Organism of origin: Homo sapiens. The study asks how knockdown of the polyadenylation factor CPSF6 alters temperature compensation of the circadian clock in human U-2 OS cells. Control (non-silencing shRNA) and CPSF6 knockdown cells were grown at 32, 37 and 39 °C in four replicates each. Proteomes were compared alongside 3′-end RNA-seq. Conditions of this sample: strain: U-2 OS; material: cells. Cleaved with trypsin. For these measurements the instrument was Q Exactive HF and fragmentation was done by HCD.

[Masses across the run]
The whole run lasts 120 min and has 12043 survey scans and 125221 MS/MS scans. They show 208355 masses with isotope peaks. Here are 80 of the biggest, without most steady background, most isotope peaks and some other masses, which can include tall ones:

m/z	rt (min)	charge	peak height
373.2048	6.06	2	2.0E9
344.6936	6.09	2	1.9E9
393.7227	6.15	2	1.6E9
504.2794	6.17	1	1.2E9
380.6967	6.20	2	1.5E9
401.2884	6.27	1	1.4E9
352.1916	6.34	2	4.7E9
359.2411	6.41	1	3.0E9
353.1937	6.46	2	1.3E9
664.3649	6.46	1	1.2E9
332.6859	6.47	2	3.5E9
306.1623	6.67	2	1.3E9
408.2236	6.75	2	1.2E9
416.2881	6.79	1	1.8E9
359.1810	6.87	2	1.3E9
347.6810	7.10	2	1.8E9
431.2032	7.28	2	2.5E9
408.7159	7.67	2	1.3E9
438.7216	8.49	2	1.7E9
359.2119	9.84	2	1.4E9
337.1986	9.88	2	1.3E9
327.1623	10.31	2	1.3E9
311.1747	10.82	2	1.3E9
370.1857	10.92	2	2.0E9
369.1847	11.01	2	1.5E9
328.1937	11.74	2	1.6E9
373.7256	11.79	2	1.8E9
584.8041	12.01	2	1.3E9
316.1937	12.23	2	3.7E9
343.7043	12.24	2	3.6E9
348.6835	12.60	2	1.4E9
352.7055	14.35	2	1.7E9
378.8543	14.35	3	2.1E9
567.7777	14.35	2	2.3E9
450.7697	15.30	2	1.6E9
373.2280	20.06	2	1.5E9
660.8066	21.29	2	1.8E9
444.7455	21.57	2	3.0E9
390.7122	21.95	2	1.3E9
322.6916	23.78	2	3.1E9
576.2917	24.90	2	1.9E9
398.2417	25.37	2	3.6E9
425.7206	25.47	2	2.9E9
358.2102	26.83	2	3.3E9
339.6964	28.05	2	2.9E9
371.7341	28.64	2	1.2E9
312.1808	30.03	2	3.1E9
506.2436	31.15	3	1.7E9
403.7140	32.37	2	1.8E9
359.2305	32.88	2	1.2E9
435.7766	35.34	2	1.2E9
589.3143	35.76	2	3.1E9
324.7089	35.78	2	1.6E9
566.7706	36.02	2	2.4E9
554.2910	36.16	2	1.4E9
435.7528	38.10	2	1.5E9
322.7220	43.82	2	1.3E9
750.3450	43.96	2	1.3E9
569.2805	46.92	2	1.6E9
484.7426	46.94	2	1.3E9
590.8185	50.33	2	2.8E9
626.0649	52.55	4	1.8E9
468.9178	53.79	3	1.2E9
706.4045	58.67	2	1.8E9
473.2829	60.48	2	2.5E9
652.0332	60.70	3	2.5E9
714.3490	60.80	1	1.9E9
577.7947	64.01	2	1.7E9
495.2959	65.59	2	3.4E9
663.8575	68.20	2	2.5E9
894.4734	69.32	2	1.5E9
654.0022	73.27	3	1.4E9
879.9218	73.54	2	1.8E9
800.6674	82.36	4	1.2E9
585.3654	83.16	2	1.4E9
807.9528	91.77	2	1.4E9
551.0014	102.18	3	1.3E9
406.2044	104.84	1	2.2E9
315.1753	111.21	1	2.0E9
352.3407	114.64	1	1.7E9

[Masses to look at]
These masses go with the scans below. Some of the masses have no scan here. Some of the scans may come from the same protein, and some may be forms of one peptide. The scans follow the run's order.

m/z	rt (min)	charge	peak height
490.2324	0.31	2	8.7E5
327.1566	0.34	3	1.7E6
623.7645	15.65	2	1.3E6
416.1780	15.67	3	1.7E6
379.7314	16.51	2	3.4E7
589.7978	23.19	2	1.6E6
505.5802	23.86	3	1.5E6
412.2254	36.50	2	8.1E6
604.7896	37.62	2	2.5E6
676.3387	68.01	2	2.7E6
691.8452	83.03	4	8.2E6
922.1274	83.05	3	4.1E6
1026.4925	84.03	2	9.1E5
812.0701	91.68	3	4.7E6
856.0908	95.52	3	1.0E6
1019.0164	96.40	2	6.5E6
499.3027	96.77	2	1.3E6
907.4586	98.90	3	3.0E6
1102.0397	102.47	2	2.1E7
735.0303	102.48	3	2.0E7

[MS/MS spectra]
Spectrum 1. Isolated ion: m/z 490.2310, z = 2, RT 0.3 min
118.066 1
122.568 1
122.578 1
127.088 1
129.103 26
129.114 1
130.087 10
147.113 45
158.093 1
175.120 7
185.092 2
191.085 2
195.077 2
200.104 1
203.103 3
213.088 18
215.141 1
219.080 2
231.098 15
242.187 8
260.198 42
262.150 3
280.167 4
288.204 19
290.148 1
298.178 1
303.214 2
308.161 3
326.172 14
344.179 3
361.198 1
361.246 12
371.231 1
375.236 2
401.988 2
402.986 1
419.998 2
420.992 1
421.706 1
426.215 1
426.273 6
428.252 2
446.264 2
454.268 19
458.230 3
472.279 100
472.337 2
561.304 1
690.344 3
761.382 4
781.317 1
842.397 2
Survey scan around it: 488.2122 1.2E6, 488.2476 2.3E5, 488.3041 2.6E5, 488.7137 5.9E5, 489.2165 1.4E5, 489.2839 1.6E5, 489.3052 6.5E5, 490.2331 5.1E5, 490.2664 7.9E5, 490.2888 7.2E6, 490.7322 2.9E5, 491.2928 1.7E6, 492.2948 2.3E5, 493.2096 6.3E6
What each peak is: 175.12: y1, 761.38: y6, 690.34: y5, 458.23: prec-CH4SO++, 191.09: a2, 219.08: b2, 303.21: y2, 561.30: y4, 129.11: R immonium, 158.09: y1-NH3
ID: M(+15.99)AAEEEKR - 90%

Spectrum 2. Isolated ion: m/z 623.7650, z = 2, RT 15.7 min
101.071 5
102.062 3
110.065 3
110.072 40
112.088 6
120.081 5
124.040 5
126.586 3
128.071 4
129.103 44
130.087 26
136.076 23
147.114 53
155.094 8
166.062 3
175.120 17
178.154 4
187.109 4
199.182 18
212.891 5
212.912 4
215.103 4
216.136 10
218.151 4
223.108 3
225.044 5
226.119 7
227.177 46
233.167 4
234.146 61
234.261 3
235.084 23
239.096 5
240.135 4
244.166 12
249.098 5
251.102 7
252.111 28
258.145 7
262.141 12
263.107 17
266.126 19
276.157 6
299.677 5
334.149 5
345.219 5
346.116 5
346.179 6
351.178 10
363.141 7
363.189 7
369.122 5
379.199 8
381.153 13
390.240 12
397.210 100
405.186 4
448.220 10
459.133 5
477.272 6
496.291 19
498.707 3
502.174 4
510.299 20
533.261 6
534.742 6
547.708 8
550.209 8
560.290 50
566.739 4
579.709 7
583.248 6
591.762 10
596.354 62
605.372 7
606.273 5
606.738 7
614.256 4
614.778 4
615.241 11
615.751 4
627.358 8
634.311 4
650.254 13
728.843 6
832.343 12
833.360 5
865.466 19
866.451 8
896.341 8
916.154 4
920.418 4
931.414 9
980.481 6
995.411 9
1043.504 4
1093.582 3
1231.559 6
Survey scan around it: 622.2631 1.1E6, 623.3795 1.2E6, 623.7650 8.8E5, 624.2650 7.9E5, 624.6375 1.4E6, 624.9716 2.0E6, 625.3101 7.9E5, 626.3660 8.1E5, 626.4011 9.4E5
What each peak is: 147.11: y1, 129.10: y1-H2O, 110.07: H immonium, 252.11: b2, 130.09: y1-NH3, 235.08: b2-NH3, 262.14: y2, 832.34: y7-CH4SO, 615.24: prec-NH3++, 351.18: b3, 591.76: prec-CH4SO++, 448.22: y3, 995.41: y8, 931.41: y8-CH4SO, 896.34: y7, 534.74: y9-CH4SO++, 334.15: b3-NH3, 566.74: y9++
ID: NHVM(+15.99)EGDWDK - 99%

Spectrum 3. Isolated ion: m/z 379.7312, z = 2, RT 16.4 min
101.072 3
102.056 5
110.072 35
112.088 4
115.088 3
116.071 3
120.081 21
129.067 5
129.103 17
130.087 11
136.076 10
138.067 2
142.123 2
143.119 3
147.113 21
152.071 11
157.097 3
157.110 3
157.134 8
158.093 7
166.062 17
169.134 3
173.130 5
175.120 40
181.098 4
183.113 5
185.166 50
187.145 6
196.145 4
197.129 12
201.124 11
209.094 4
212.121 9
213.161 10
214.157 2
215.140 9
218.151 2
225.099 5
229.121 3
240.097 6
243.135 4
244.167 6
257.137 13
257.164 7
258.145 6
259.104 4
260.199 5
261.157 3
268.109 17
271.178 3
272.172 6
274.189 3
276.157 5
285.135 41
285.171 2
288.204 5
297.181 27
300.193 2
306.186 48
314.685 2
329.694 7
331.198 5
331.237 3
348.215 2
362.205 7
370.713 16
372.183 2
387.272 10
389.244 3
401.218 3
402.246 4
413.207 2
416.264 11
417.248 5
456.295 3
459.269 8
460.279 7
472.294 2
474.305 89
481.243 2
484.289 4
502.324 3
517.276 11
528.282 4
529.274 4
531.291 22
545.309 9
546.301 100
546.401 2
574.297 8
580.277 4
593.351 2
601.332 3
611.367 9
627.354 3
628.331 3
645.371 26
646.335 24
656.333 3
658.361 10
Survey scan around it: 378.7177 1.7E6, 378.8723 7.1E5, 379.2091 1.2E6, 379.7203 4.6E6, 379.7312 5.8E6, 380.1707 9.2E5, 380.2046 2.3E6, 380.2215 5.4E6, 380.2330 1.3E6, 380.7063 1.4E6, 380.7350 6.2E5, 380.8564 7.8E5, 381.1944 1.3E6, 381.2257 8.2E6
What each peak is: 546.30: y5, 185.17: a2, 175.12: y1, 645.37: y6, 213.16: b2, 459.27: y4, 158.09: y1-NH3, 288.20: y2, 259.10: internal SGN, 529.27: y5-NH3, 112.09: R-NH3 immonium, 402.25: y3, 271.18: y2-NH3, 627.35: y6-H2O, 157.11: y1-H2O, 300.19: b3
ID: IVSGNLR - 90%; alternatively IVSGNIR - 5%
I/L variants: identical fragment masses.

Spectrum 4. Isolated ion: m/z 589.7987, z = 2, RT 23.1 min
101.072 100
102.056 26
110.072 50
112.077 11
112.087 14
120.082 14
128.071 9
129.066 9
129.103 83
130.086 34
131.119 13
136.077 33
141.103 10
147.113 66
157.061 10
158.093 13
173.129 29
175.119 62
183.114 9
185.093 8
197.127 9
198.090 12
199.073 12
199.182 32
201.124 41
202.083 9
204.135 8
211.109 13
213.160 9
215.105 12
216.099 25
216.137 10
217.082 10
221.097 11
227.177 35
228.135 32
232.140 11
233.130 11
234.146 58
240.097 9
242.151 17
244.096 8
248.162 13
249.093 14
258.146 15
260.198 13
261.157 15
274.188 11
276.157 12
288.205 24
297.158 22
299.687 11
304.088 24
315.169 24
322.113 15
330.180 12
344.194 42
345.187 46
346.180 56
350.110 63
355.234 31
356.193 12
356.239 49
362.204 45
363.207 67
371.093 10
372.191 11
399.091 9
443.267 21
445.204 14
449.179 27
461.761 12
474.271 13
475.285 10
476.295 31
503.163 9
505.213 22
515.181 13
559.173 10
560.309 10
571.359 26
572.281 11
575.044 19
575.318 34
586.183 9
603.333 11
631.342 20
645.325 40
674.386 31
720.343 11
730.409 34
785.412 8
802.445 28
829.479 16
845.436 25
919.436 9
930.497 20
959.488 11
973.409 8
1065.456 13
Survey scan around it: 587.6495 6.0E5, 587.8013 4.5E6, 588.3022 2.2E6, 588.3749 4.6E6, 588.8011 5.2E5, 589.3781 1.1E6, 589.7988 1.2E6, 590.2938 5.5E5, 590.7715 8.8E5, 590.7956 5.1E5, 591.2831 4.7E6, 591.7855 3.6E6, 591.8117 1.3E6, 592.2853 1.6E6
What each peak is: 101.07: Q immonium, 175.12: y1, 575.32: y5, 674.39: y6, 802.45: y7, 102.06: E immonium, 288.21: y2, 505.21: b4, 930.50: y8, 249.09: b2, 112.09: R-NH3 immonium, 474.27: y4, 158.09: y1-NH3, 221.10: a2, 785.41: y7-NH3, 185.09: b2-CH4SO
ID: M(+15.99)TQQVTGELR - 90%

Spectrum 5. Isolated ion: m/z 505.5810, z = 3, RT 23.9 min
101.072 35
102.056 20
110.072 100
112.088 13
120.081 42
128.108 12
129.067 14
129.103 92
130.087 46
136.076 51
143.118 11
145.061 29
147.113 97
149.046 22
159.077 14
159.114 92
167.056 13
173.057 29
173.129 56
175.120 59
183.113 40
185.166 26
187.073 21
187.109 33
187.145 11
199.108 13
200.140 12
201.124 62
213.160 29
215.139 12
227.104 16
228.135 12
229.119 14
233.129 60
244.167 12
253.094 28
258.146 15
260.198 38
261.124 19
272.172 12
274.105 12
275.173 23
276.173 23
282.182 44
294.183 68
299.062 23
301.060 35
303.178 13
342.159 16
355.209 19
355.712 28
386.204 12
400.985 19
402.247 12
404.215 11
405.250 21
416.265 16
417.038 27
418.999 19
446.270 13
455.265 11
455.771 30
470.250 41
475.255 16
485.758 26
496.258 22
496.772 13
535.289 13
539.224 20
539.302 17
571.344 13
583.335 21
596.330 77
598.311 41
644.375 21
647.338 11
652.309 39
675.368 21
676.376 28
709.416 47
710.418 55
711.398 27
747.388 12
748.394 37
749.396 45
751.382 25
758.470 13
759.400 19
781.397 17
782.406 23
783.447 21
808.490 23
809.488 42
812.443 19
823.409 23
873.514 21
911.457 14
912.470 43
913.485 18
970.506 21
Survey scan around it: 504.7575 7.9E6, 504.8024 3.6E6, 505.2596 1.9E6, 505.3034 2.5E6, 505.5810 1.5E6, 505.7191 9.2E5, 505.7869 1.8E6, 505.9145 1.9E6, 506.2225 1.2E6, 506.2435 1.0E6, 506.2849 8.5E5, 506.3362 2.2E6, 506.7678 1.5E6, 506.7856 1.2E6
What each peak is: 110.07: H immonium, 175.12: y1, 598.31: y5, 470.25: y4, 101.07: Q immonium, 145.06: a2, 173.06: b2, 711.40: y6, 485.76: y9++, 276.17: y2, 970.51: y9, 102.06: E immonium, 812.44: y7, 913.49: y8, 535.29: y10++, 112.09: R-NH3 immonium
ID: DGSGEVGTTLQGHTR - 90%

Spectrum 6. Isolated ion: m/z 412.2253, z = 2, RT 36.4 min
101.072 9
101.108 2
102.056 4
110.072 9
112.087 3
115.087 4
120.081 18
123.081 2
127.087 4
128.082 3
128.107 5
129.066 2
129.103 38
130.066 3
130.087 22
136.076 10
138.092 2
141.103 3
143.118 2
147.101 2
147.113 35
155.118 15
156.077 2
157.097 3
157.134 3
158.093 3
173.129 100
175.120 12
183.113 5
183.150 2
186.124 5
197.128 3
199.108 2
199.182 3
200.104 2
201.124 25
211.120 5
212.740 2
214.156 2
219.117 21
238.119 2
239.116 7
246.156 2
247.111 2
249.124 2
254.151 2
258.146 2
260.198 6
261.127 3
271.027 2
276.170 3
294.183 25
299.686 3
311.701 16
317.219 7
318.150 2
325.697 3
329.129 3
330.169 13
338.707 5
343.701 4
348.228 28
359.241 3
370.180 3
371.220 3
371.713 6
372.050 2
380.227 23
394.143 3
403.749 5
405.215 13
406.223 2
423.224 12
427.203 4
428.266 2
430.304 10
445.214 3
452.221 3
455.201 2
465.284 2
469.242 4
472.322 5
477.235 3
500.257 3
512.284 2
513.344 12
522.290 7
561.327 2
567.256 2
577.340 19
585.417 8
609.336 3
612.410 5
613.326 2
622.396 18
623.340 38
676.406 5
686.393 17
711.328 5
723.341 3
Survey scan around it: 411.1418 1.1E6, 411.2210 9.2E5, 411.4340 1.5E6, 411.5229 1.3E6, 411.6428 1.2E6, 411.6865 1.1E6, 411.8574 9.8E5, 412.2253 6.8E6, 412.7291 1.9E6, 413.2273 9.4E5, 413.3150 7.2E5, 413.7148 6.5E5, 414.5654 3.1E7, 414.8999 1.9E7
What each peak is: 129.10: y1-H2O, 147.11: y1, 380.23: prec-CH4SO++, 130.09: y1-NH3, 219.12: a2, 577.34: y5, 513.34: y5-CH4SO, 430.30: y4, 317.22: y3, 260.20: y2, 612.41: y6-CH4SO, 676.41: y6, 338.71: y6++, 183.11: b2-CH4SO, 500.26: b5-CH4SO, 394.14: b3, 247.11: b2, 101.11: K immonium
ID: M(+15.99)VM(+15.99)LGLK - 99%

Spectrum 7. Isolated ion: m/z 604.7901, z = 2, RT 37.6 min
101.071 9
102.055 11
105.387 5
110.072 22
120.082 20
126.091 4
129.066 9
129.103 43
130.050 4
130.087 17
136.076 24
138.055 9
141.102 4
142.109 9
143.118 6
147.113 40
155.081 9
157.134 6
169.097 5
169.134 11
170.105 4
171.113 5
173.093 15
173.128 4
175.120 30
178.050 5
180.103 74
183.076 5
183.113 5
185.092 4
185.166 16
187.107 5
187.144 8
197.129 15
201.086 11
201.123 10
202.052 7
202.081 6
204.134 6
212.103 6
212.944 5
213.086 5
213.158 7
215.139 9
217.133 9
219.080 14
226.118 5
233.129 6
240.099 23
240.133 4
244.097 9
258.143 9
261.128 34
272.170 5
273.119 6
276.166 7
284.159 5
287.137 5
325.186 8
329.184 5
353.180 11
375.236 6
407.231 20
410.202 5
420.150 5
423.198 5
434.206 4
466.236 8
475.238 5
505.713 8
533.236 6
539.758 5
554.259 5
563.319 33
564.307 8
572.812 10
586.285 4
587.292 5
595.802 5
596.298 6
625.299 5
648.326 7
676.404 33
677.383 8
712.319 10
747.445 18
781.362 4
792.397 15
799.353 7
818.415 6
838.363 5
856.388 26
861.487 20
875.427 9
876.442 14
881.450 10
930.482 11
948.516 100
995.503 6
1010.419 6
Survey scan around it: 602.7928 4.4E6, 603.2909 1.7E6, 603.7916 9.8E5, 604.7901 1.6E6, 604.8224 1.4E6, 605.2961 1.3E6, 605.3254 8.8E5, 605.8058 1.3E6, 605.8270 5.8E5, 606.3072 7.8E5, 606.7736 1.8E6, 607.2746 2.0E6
What each peak is: 129.10: y1-H2O, 147.11: y1, 856.39: y8, 136.08: Y immonium, 240.10: b2, 407.23: y3, 130.09: y1-NH3, 353.18: b3, 712.32: y6, 101.07: Q immonium, 325.19: a3, 799.35: y7, 212.10: a2, 410.20: b4, 625.30: y5, 838.36: y8-H2O, 554.26: y4, 781.36: y7-H2O
ID: (-17.03)-QQIGSSAM(+15.99)PYK - 99%

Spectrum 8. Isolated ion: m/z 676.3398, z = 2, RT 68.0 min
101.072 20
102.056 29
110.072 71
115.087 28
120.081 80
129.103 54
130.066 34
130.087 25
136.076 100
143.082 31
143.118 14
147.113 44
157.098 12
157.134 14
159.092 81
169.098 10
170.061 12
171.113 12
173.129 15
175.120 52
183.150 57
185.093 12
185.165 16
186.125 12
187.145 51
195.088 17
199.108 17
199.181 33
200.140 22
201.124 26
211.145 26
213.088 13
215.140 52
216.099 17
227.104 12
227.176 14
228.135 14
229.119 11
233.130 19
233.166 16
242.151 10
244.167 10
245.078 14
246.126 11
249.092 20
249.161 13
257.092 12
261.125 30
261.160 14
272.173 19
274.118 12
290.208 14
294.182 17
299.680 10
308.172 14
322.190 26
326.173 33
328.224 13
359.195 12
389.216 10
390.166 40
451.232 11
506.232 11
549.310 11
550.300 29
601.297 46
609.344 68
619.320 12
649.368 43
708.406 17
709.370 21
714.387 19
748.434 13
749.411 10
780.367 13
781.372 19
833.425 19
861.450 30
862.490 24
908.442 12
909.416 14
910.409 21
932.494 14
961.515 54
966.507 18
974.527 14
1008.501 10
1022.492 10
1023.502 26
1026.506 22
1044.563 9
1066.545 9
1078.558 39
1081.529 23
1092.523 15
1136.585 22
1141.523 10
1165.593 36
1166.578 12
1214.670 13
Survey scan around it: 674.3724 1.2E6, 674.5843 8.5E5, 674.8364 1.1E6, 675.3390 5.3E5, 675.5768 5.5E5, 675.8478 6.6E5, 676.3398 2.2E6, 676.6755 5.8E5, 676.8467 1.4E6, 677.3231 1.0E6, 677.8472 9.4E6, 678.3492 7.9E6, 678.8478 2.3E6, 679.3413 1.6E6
What each peak is: 159.09: W immonium, 120.08: F immonium, 175.12: y1, 649.37: y5, 1078.56: y9, 1165.59: y10, 550.30: y4, 102.06: E immonium, 322.19: y2, 862.49: y7, 748.43: y6, 274.12: b2, 451.23: y3, 246.13: a2
ID: WSSENVVVEFR - 99%
Another precursor seems to contribute: TLLLEFQNESR (2+, m/z 675.36): 215.14: b2, 328.22: b3, 780.37: y6, 909.42: y7, 1022.49: y8

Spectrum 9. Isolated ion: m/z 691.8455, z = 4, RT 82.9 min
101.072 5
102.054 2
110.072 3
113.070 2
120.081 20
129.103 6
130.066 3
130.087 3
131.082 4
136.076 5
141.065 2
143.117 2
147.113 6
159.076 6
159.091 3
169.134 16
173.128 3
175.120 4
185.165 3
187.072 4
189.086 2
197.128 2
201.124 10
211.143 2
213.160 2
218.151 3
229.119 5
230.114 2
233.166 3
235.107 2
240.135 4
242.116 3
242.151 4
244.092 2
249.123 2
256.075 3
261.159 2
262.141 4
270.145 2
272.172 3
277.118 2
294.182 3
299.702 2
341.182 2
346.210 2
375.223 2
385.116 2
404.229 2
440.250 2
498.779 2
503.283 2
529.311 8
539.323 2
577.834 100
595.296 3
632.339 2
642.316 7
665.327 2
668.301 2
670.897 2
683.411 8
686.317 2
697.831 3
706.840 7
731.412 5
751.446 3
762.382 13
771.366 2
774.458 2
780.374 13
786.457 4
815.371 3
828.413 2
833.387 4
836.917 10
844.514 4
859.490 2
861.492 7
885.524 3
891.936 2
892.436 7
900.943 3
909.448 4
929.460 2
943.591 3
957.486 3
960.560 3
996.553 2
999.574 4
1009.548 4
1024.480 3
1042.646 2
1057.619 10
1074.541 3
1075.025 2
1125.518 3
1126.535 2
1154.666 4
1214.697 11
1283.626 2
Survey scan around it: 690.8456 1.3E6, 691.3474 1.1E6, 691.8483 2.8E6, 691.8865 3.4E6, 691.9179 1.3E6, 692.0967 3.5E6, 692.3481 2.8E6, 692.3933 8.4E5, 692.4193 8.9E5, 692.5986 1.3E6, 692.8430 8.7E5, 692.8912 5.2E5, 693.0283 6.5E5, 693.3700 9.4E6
What each peak is: 120.08: F immonium, 780.37: y13++, 836.92: y14++, 892.44: y15-NH3++, 706.84: y12++, 642.32: y11++, 147.11: y1, 159.08: b2, 129.10: y1-H2O, 101.07: Q immonium, 833.39: b9-H2O, 262.14: y2, 131.08: a2, 697.83: y12-H2O++, 1074.54: y18++, 110.07: H immonium, 130.09: y1-NH3, 957.49: y16++, 242.12: b3-H2O, 900.94: y15++, 996.55: y8, 771.37: y13-H2O++, 498.78: y8++, 891.94: y15-H2O++, 141.07: b2-H2O, 686.32: b8-H2O, 503.28: y4, 375.22: y3, 1283.63: y11, 102.05: E immonium, 859.49: y7
ID: GTTGTQASFLQLFEGDDHKVEQLDK - 99%
Another precursor seems to contribute: DLPPVSGSIIWAK (2+, m/z 691.89): 218.15: y2, 229.12: b2, 404.23: y3, 774.46: y7, 960.56: y9, 1154.67: y11

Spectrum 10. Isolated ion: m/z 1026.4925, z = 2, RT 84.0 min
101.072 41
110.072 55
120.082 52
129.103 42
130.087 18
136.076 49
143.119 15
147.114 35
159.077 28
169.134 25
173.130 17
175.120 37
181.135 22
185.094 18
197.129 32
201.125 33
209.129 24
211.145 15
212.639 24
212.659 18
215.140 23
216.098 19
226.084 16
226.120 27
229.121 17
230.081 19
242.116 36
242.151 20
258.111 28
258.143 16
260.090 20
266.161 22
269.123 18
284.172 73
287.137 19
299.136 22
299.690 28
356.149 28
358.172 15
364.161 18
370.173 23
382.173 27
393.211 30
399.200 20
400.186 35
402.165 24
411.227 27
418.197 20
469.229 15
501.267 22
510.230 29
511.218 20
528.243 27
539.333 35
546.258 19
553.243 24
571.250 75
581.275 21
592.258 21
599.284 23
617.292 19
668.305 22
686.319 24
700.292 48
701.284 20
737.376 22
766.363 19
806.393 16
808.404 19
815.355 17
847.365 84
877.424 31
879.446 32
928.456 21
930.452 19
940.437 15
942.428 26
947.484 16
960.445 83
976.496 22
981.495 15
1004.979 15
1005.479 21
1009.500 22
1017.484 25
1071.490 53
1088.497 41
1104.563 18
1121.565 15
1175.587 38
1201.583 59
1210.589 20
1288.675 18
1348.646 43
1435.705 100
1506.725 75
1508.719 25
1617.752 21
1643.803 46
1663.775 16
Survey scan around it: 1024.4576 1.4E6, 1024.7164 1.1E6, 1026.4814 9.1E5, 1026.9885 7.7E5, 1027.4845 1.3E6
Compared with scan 9, the neutral mass is about 712.38 Da lighter. The peaks in common include that scan's b2 and y1. Moved by the same mass: that scan's y8 to 284.17 (y2 here), y11 to 571.25 (y5 here).
What each peak is: 1435.71: y12, 847.37: y7, 960.45: y8, 571.25: y5, 1506.73: y13, 284.17: y2, 1201.58: y10, 110.07: H immonium, 1071.49: y9-NH3, 120.08: F immonium, 700.29: y6, 1348.65: y11, 129.10: y1-H2O, 1088.50: y9, 101.07: Q immonium, 242.12: b3-H2O, 147.11: y1, 400.19: b5-H2O, 159.08: b2, 528.24: b6-H2O, 382.17: y3-NH3, 942.43: y8-H2O, 1017.48: prec-H2O++, 553.24: y5-H2O, 686.32: b8-H2O, 599.28: b7-H2O, 299.14: b4-H2O, 266.16: y2-H2O, 1617.75: y14-NH3, 418.20: b5, 399.20: y3, 242.15: internal LQ, 617.29: b7, 287.14: internal GTQ, 546.26: b6, 130.09: y1-NH3, 269.12: internal GTQ-H2O, 358.17: internal GTQA
ID: GTTGTQASFLQLFEGDDHK - 99%

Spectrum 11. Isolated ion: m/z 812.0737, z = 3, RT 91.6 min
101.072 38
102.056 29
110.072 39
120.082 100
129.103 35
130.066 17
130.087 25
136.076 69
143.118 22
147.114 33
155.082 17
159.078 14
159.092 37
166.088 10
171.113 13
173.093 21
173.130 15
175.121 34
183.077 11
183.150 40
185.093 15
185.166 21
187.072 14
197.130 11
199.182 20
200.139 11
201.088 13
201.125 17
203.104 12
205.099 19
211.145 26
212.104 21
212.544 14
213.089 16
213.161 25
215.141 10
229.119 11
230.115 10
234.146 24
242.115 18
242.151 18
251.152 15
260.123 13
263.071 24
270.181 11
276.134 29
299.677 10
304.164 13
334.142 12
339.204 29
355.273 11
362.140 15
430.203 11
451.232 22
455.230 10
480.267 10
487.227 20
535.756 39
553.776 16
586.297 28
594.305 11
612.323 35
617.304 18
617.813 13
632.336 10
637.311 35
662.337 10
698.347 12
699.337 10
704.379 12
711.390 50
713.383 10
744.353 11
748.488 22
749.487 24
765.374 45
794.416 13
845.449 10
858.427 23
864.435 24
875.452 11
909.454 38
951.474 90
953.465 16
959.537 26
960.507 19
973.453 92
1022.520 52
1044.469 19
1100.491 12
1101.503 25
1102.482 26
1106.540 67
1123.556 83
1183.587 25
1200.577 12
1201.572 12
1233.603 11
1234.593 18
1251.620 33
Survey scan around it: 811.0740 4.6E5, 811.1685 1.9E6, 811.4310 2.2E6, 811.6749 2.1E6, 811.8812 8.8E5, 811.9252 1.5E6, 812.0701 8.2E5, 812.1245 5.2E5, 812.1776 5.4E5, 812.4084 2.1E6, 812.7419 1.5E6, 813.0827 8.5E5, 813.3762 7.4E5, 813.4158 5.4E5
What each peak is: 120.08: F immonium, 973.45: b8, 951.47: y7, 1123.56: y9, 1106.54: y9-NH3, 1022.52: y8, 711.39: b6, 765.37: y5, 183.15: internal PL-CO, 535.76: b9++, 110.07: H immonium, 101.07: Q immonium, 909.45: b8-CH4SO, 159.09: W immonium, 637.31: y4, 612.32: b5, 175.12: y1, 1251.62: y10, 102.06: E immonium, 339.20: internal PLQ, 211.15: internal PL, 1183.59: b10, 213.16: internal LV, 263.07: internal M(+15.99)D, 864.44: y6, 858.43: b7, 451.23: y3, 212.10: internal QT-H2O, 185.17: internal LV-CO, 173.09: internal TA, 487.23: b8++, 617.30: y10-H2O++, 242.15: internal LQ, 1234.59: y10-NH3, 155.08: internal TA-H2O, 213.09: internal DP, 553.78: y9-NH3++, 185.09: internal DP-CO, 251.15: b2, 362.14: internal VM(+15.99)D, 159.08: internal AS, 304.16: y2, 698.35: b12-NH3++, 1233.60: y10-H2O, 594.31: b5-H2O, 197.13: internal TL-H2O, 215.14: internal TL, 230.12: internal QT
ID: HLM(+15.99)TLVM(+15.99)DPLQTASVQWFER - 99%

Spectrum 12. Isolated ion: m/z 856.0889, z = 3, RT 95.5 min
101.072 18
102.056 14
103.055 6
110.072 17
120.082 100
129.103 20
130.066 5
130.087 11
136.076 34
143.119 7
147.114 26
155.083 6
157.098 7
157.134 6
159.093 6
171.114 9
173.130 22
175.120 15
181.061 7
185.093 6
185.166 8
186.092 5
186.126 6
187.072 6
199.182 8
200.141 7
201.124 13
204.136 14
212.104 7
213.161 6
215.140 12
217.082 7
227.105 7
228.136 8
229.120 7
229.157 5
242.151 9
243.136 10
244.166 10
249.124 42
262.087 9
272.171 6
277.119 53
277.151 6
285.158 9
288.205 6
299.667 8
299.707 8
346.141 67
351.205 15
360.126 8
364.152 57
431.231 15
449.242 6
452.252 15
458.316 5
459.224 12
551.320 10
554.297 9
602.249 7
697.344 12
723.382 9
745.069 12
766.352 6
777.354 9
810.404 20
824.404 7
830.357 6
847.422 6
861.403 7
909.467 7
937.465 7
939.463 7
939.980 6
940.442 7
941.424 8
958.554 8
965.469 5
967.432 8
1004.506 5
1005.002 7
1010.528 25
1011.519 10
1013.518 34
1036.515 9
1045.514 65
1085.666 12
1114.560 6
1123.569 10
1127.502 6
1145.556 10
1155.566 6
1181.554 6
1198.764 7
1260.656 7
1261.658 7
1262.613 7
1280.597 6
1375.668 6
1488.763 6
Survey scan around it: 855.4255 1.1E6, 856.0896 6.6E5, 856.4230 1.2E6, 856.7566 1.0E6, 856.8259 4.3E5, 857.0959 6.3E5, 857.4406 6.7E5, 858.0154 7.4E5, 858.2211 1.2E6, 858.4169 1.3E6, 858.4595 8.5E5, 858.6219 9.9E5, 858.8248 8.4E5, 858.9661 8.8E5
What each peak is: 120.08: F immonium, 346.14: b3-H2O, 1045.51: y19++, 364.15: b3, 277.12: b2, 249.12: a2, 1013.52: y19-CH4SO++, 147.11: y1, 1010.53: y10, 173.13: internal SI-CO, 129.10: y1-H2O, 810.40: y8, 110.07: H immonium, 452.25: y4, 351.21: y3, 102.06: E immonium, 204.14: y2, 201.12: internal SI, 215.14: internal LT, 459.22: b4-H2O, 130.09: y1-NH3, 551.32: y5, 1145.56: y21++, 243.14: internal LE, 1036.52: y19-H2O++, 360.13: internal PDM(+15.99), 909.47: y9, 1261.66: y12 isotope, 602.25: internal PDM(+15.99)LE, 229.12: internal LD, 217.08: internal ES, 1260.66: y12, 939.46: y17++, 1375.67: y13, 1488.76: y14, 186.13: y2-H2O
ID: FESIPDM(+15.99)LELDHLTVSGDVTFGK - 99%

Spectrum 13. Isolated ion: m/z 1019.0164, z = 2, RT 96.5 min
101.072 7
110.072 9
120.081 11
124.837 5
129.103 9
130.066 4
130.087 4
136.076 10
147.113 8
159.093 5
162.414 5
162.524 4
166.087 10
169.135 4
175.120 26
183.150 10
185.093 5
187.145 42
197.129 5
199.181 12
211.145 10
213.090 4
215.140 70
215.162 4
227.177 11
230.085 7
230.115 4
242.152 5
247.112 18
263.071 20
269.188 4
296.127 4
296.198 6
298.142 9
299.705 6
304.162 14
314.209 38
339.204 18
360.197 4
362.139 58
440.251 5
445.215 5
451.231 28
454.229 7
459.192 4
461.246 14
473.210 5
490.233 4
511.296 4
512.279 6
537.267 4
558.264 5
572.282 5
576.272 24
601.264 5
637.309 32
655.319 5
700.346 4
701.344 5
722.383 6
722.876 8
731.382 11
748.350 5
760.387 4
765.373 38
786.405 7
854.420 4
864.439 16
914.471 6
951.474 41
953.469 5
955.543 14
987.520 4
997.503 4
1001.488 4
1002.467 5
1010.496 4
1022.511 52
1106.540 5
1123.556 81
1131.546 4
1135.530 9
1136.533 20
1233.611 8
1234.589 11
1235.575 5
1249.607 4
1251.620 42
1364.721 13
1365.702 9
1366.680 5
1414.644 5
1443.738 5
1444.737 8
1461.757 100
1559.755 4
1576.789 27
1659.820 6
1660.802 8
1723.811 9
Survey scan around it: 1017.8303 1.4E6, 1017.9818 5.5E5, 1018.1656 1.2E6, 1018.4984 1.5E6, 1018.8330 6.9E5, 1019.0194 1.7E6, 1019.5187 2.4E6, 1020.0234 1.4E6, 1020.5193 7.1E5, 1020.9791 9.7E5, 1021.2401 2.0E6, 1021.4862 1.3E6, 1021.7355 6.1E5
Relative to scan 11, the neutral mass is about 397.18 Da lighter. Recurring here: that scan's y3, y4, y5, y6, y7, y8, y9 and y10. Moved by the same mass: scan 11's b5 to 215.14 (b2 here), b6 to 314.21 (b3 here), b7 to 461.25 (b4 here), b8 to 576.27 (b5 here), b10 to 786.41 (b7 here).
What each peak is: 1461.76: y12, 1123.56: y9, 215.14: b2, 362.14: internal VM(+15.99)D, 1022.51: y8, 1251.62: y10, 187.15: a2, 951.47: y7, 314.21: b3, 765.37: y5, 637.31: y4, 451.23: y3, 1576.79: y13, 175.12: y1, 576.27: b5, 263.07: internal M(+15.99)D, 247.11: internal VM(+15.99), 339.20: internal PLQ, 864.44: y6, 461.25: b4, 304.16: y2, 1234.59: y10-NH3, 731.38: y12++, 120.08: F immonium, 183.15: internal PL-CO, 211.15: internal PL, 1723.81: y14, 1444.74: y12-NH3, 1233.61: y10-H2O, 722.88: y12-NH3++, 786.41: b7, 454.23: internal DPLQ, 101.07: Q immonium, 1659.82: y14-CH4SO, 296.20: b3-H2O, 914.47: b8, 722.38: y12-H2O++, 440.25: internal PLQT, 242.15: internal LQ, 1443.74: y12-H2O, 558.26: b5-H2O, 473.21: internal M(+15.99)DPL, 1106.54: y9-NH3, 159.09: W immonium, 197.13: b2-H2O, 655.32: b6-H2O, 185.09: internal DP-CO, 748.35: y5-NH3, 459.19: internal VM(+15.99)DP, 230.12: internal QT, 213.09: internal DP, 1559.76: y13-NH3, 1010.50: prec-NH3++, 360.20: internal LVM(+15.99), 997.50: b9-H2O
ID: TLVM(+15.99)DPLQTASVQWFER - 99%

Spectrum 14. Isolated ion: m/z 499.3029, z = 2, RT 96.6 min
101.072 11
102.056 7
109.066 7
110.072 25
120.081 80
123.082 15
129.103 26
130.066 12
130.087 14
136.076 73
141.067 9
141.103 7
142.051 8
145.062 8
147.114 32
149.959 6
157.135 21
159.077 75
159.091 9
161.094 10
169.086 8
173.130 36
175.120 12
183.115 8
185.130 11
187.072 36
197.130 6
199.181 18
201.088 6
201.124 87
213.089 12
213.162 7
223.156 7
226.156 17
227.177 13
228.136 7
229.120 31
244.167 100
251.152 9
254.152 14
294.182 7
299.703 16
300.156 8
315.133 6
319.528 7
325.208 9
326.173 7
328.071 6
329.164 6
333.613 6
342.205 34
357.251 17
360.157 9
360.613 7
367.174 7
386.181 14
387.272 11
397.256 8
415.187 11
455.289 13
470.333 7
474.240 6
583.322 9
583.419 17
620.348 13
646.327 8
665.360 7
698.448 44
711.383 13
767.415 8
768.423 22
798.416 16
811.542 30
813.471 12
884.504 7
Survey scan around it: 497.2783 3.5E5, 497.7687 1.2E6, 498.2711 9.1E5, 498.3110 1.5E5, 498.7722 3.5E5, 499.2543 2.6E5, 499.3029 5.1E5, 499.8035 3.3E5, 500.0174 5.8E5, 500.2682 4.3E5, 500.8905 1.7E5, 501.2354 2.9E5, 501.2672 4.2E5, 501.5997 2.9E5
What each peak is: 244.17: y2, 159.08: a2, 698.45: y6, 187.07: b2, 342.21: internal LDL, 147.11: y1, 811.54: y7, 129.10: y1-H2O, 357.25: y3, 226.16: y2-H2O, 583.42: y5, 130.09: y1-NH3, 455.29: internal LDLL, 415.19: b4, 300.16: b3, 470.33: y4
ID: N(+0.98)ALDLLLPK - 98%

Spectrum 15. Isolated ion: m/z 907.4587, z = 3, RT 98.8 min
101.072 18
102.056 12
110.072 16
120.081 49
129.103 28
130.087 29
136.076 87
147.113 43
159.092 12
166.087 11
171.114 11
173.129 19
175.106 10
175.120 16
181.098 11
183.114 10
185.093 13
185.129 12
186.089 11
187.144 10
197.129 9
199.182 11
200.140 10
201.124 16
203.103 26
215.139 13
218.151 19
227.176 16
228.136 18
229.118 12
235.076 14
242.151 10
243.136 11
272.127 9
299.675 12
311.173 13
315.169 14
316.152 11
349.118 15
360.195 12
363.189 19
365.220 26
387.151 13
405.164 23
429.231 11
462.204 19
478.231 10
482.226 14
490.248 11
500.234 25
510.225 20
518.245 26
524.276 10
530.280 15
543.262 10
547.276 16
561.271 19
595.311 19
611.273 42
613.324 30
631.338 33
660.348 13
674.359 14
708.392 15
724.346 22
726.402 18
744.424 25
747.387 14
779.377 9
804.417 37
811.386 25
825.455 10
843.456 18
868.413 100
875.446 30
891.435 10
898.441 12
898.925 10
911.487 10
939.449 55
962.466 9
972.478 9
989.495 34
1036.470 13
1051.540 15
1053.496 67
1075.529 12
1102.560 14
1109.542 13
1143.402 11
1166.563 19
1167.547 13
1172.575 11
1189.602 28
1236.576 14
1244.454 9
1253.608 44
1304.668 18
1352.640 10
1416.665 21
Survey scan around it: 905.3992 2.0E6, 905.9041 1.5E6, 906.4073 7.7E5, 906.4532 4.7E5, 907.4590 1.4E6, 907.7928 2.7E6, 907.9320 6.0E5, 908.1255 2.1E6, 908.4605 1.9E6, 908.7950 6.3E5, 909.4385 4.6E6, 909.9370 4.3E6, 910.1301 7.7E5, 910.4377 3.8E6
What each peak is: 868.41: y8, 136.08: Y immonium, 1053.50: y10, 939.45: y9, 1253.61: y12, 147.11: y1, 611.27: y5, 804.42: y8-CH4SO, 989.50: y10-CH4SO, 631.34: b6, 613.32: b6-H2O, 875.45: y9-CH4SO, 130.09: y1-NH3, 129.10: y1-H2O, 1189.60: y12-CH4SO, 518.25: b5, 203.10: b2, 811.39: y7, 500.23: b5-H2O, 744.42: b7, 405.16: b4, 724.35: y6, 1416.67: y13, 510.23: y4, 363.19: y3, 462.20: internal M(+15.99)SNL, 1166.56: y11, 173.13: internal SL-CO, 726.40: b7-H2O, 1304.67: b12, 228.14: internal NL, 201.12: internal SL, 227.18: internal LL, 547.28: y5-CH4SO, 349.12: internal M(+15.99)SN, 315.17: internal SNL, 1236.58: y12-NH3, 235.08: internal M(+15.99)S, 747.39: y7-CH4SO, 387.15: b4-H2O, 1036.47: y10-NH3, 215.14: internal LT, 185.09: b2-H2O, 229.12: internal DL, 360.20: internal LVM(+15.99), 102.06: E immonium, 316.15: internal SDL, 199.18: internal LL-CO, 186.09: internal NA, 183.11: internal SL-H2O, 200.14: internal NL-CO, 478.23: internal SNLY, 175.11: a2, 187.14: internal LT-CO, 197.13: internal LT-H2O, 272.13: b3-H2O
ID: TTSDLLLVM(+15.99)SNLYSLNAGSLTM(+15.99)SEK - 99%

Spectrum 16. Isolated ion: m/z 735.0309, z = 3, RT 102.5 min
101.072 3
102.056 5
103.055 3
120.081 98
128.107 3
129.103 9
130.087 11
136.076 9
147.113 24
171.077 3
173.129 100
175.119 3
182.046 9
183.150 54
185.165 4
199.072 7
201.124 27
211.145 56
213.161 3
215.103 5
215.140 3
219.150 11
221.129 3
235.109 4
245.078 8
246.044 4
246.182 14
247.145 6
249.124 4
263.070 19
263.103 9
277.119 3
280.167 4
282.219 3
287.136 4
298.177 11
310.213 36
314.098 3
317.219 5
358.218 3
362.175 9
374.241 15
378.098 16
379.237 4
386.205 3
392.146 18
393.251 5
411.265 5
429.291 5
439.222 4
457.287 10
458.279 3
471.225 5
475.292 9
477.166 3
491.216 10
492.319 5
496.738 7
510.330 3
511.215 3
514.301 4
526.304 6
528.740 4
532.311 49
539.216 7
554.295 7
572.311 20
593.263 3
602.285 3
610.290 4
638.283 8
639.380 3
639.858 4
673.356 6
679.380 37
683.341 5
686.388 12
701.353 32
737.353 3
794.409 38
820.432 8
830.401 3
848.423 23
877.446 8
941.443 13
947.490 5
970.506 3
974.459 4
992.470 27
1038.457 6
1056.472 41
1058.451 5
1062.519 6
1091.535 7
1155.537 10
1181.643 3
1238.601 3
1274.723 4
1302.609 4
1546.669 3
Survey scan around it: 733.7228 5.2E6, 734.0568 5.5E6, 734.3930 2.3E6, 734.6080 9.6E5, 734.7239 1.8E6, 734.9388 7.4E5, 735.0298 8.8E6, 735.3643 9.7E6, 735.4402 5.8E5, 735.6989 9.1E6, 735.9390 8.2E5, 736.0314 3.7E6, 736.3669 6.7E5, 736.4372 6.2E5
What each peak is: 173.13: a2, 120.08: F immonium, 211.15: internal LP, 183.15: internal LP-CO, 532.31: y6, 1056.47: y10, 794.41: y8, 679.38: y7, 310.21: internal PIV, 701.35: internal PIVFDE, 201.12: b2, 992.47: y10-CH4SO, 147.11: y1, 572.31: internal PIVFD, 263.07: internal DM(+15.99), 392.15: internal FDE, 378.10: internal DM(+15.99)D, 374.24: y4, 246.18: y2, 941.44: y9, 219.15: internal VF-CO, 298.18: b3, 130.09: y1-NH3, 491.22: internal VFDE, 1155.54: y11, 475.29: y5, 129.10: y1-H2O, 362.18: internal VFD, 263.10: internal FD, 877.45: y9-CH4SO, 245.08: internal DE, 1091.54: y11-CH4SO, 539.22: internal FDEF, 496.74: y10-CH4SO++, 247.15: internal VF, 1038.46: y10-H2O, 492.32: b5-H2O, 471.23: y9++, 102.06: E immonium, 317.22: y3, 393.25: b4-H2O, 215.10: internal VD, 411.27: b4, 528.74: y10++, 235.11: internal FD-CO, 287.14: internal GTGA, 1302.61: y12, 280.17: b3-H2O, 249.12: internal EF-CO, 185.17: internal IV-CO, 514.30: y6-H2O, 277.12: internal EF, 1546.67: y14, 213.16: internal IV, 510.33: b5, 477.17: internal VDM(+15.99)D
ID: SLPIVFDEFVDM(+15.99)DFGTGAVK - 99%

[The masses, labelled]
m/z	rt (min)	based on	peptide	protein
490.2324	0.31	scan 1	M(+15.99)AAEEEKR	ADSL
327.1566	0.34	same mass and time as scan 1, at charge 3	M(+15.99)AAEEEKR	ADSL
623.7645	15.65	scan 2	NHVM(+15.99)EGDWDK	WDR26
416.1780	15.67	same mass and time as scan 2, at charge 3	NHVM(+15.99)EGDWDK	WDR26
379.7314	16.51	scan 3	IVSGNLR	UGP2 (or a close relative)
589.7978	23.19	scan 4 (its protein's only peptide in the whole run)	M(+15.99)TQQVTGELR	WRN (rests on one peptide)
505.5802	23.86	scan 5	DGSGEVGTTLQGHTR	WDR59
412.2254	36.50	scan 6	M(+15.99)VM(+15.99)LGLK	VARS1
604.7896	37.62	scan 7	(-17.03)-QQIGSSAM(+15.99)PYK	ADSL
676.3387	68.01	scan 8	WSSENVVVEFR	WDR59
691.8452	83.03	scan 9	GTTGTQASFLQLFEGDDHKVEQLDK	ADSL
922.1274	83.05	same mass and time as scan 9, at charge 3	GTTGTQASFLQLFEGDDHKVEQLDK	ADSL
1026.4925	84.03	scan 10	GTTGTQASFLQLFEGDDHK	ADSL
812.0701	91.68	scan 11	HLM(+15.99)TLVM(+15.99)DPLQTASVQWFER	ADSL
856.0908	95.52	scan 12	FESIPDM(+15.99)LELDHLTVSGDVTFGK	UGP2
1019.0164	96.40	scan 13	TLVM(+15.99)DPLQTASVQWFER	ADSL
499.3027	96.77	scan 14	N(+0.98)ALDLLLPK	ADSL
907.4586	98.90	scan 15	TTSDLLLVM(+15.99)SNLYSLNAGSLTM(+15.99)SEK	UGP2
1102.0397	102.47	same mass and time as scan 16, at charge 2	SLPIVFDEFVDM(+15.99)DFGTGAVK	VARS1
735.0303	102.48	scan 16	SLPIVFDEFVDM(+15.99)DFGTGAVK	VARS1

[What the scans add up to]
- Scans 1, 7, 9, 10, 11, 13 and 14: 7 peptides of Adenylosuccinate lyase (ADSL, P30566). These scans cover residues 76-83, 126-134, 200-224, 285-295 and 310-329 of its 484 residues.
- Scans 3, 12 and 15: 3 peptides of UTP--glucose-1-phosphate uridylyltransferase (UGP2, Q16851). These scans cover residues 397-421, 446-468 and 498-504 of its 508 residues. 1 of the peptides could also come from a close relative.
- Scans 5 and 8: 2 peptides of GATOR2 complex protein WDR59 (WDR59, Q6PJI9). These scans cover residues 5-15 and 92-106 of its 974 residues.
- Scans 6 and 16: 2 peptides of Valine--tRNA ligase (VARS1, P26640). These scans cover residues 572-591 and 833-839 of its 1264 residues.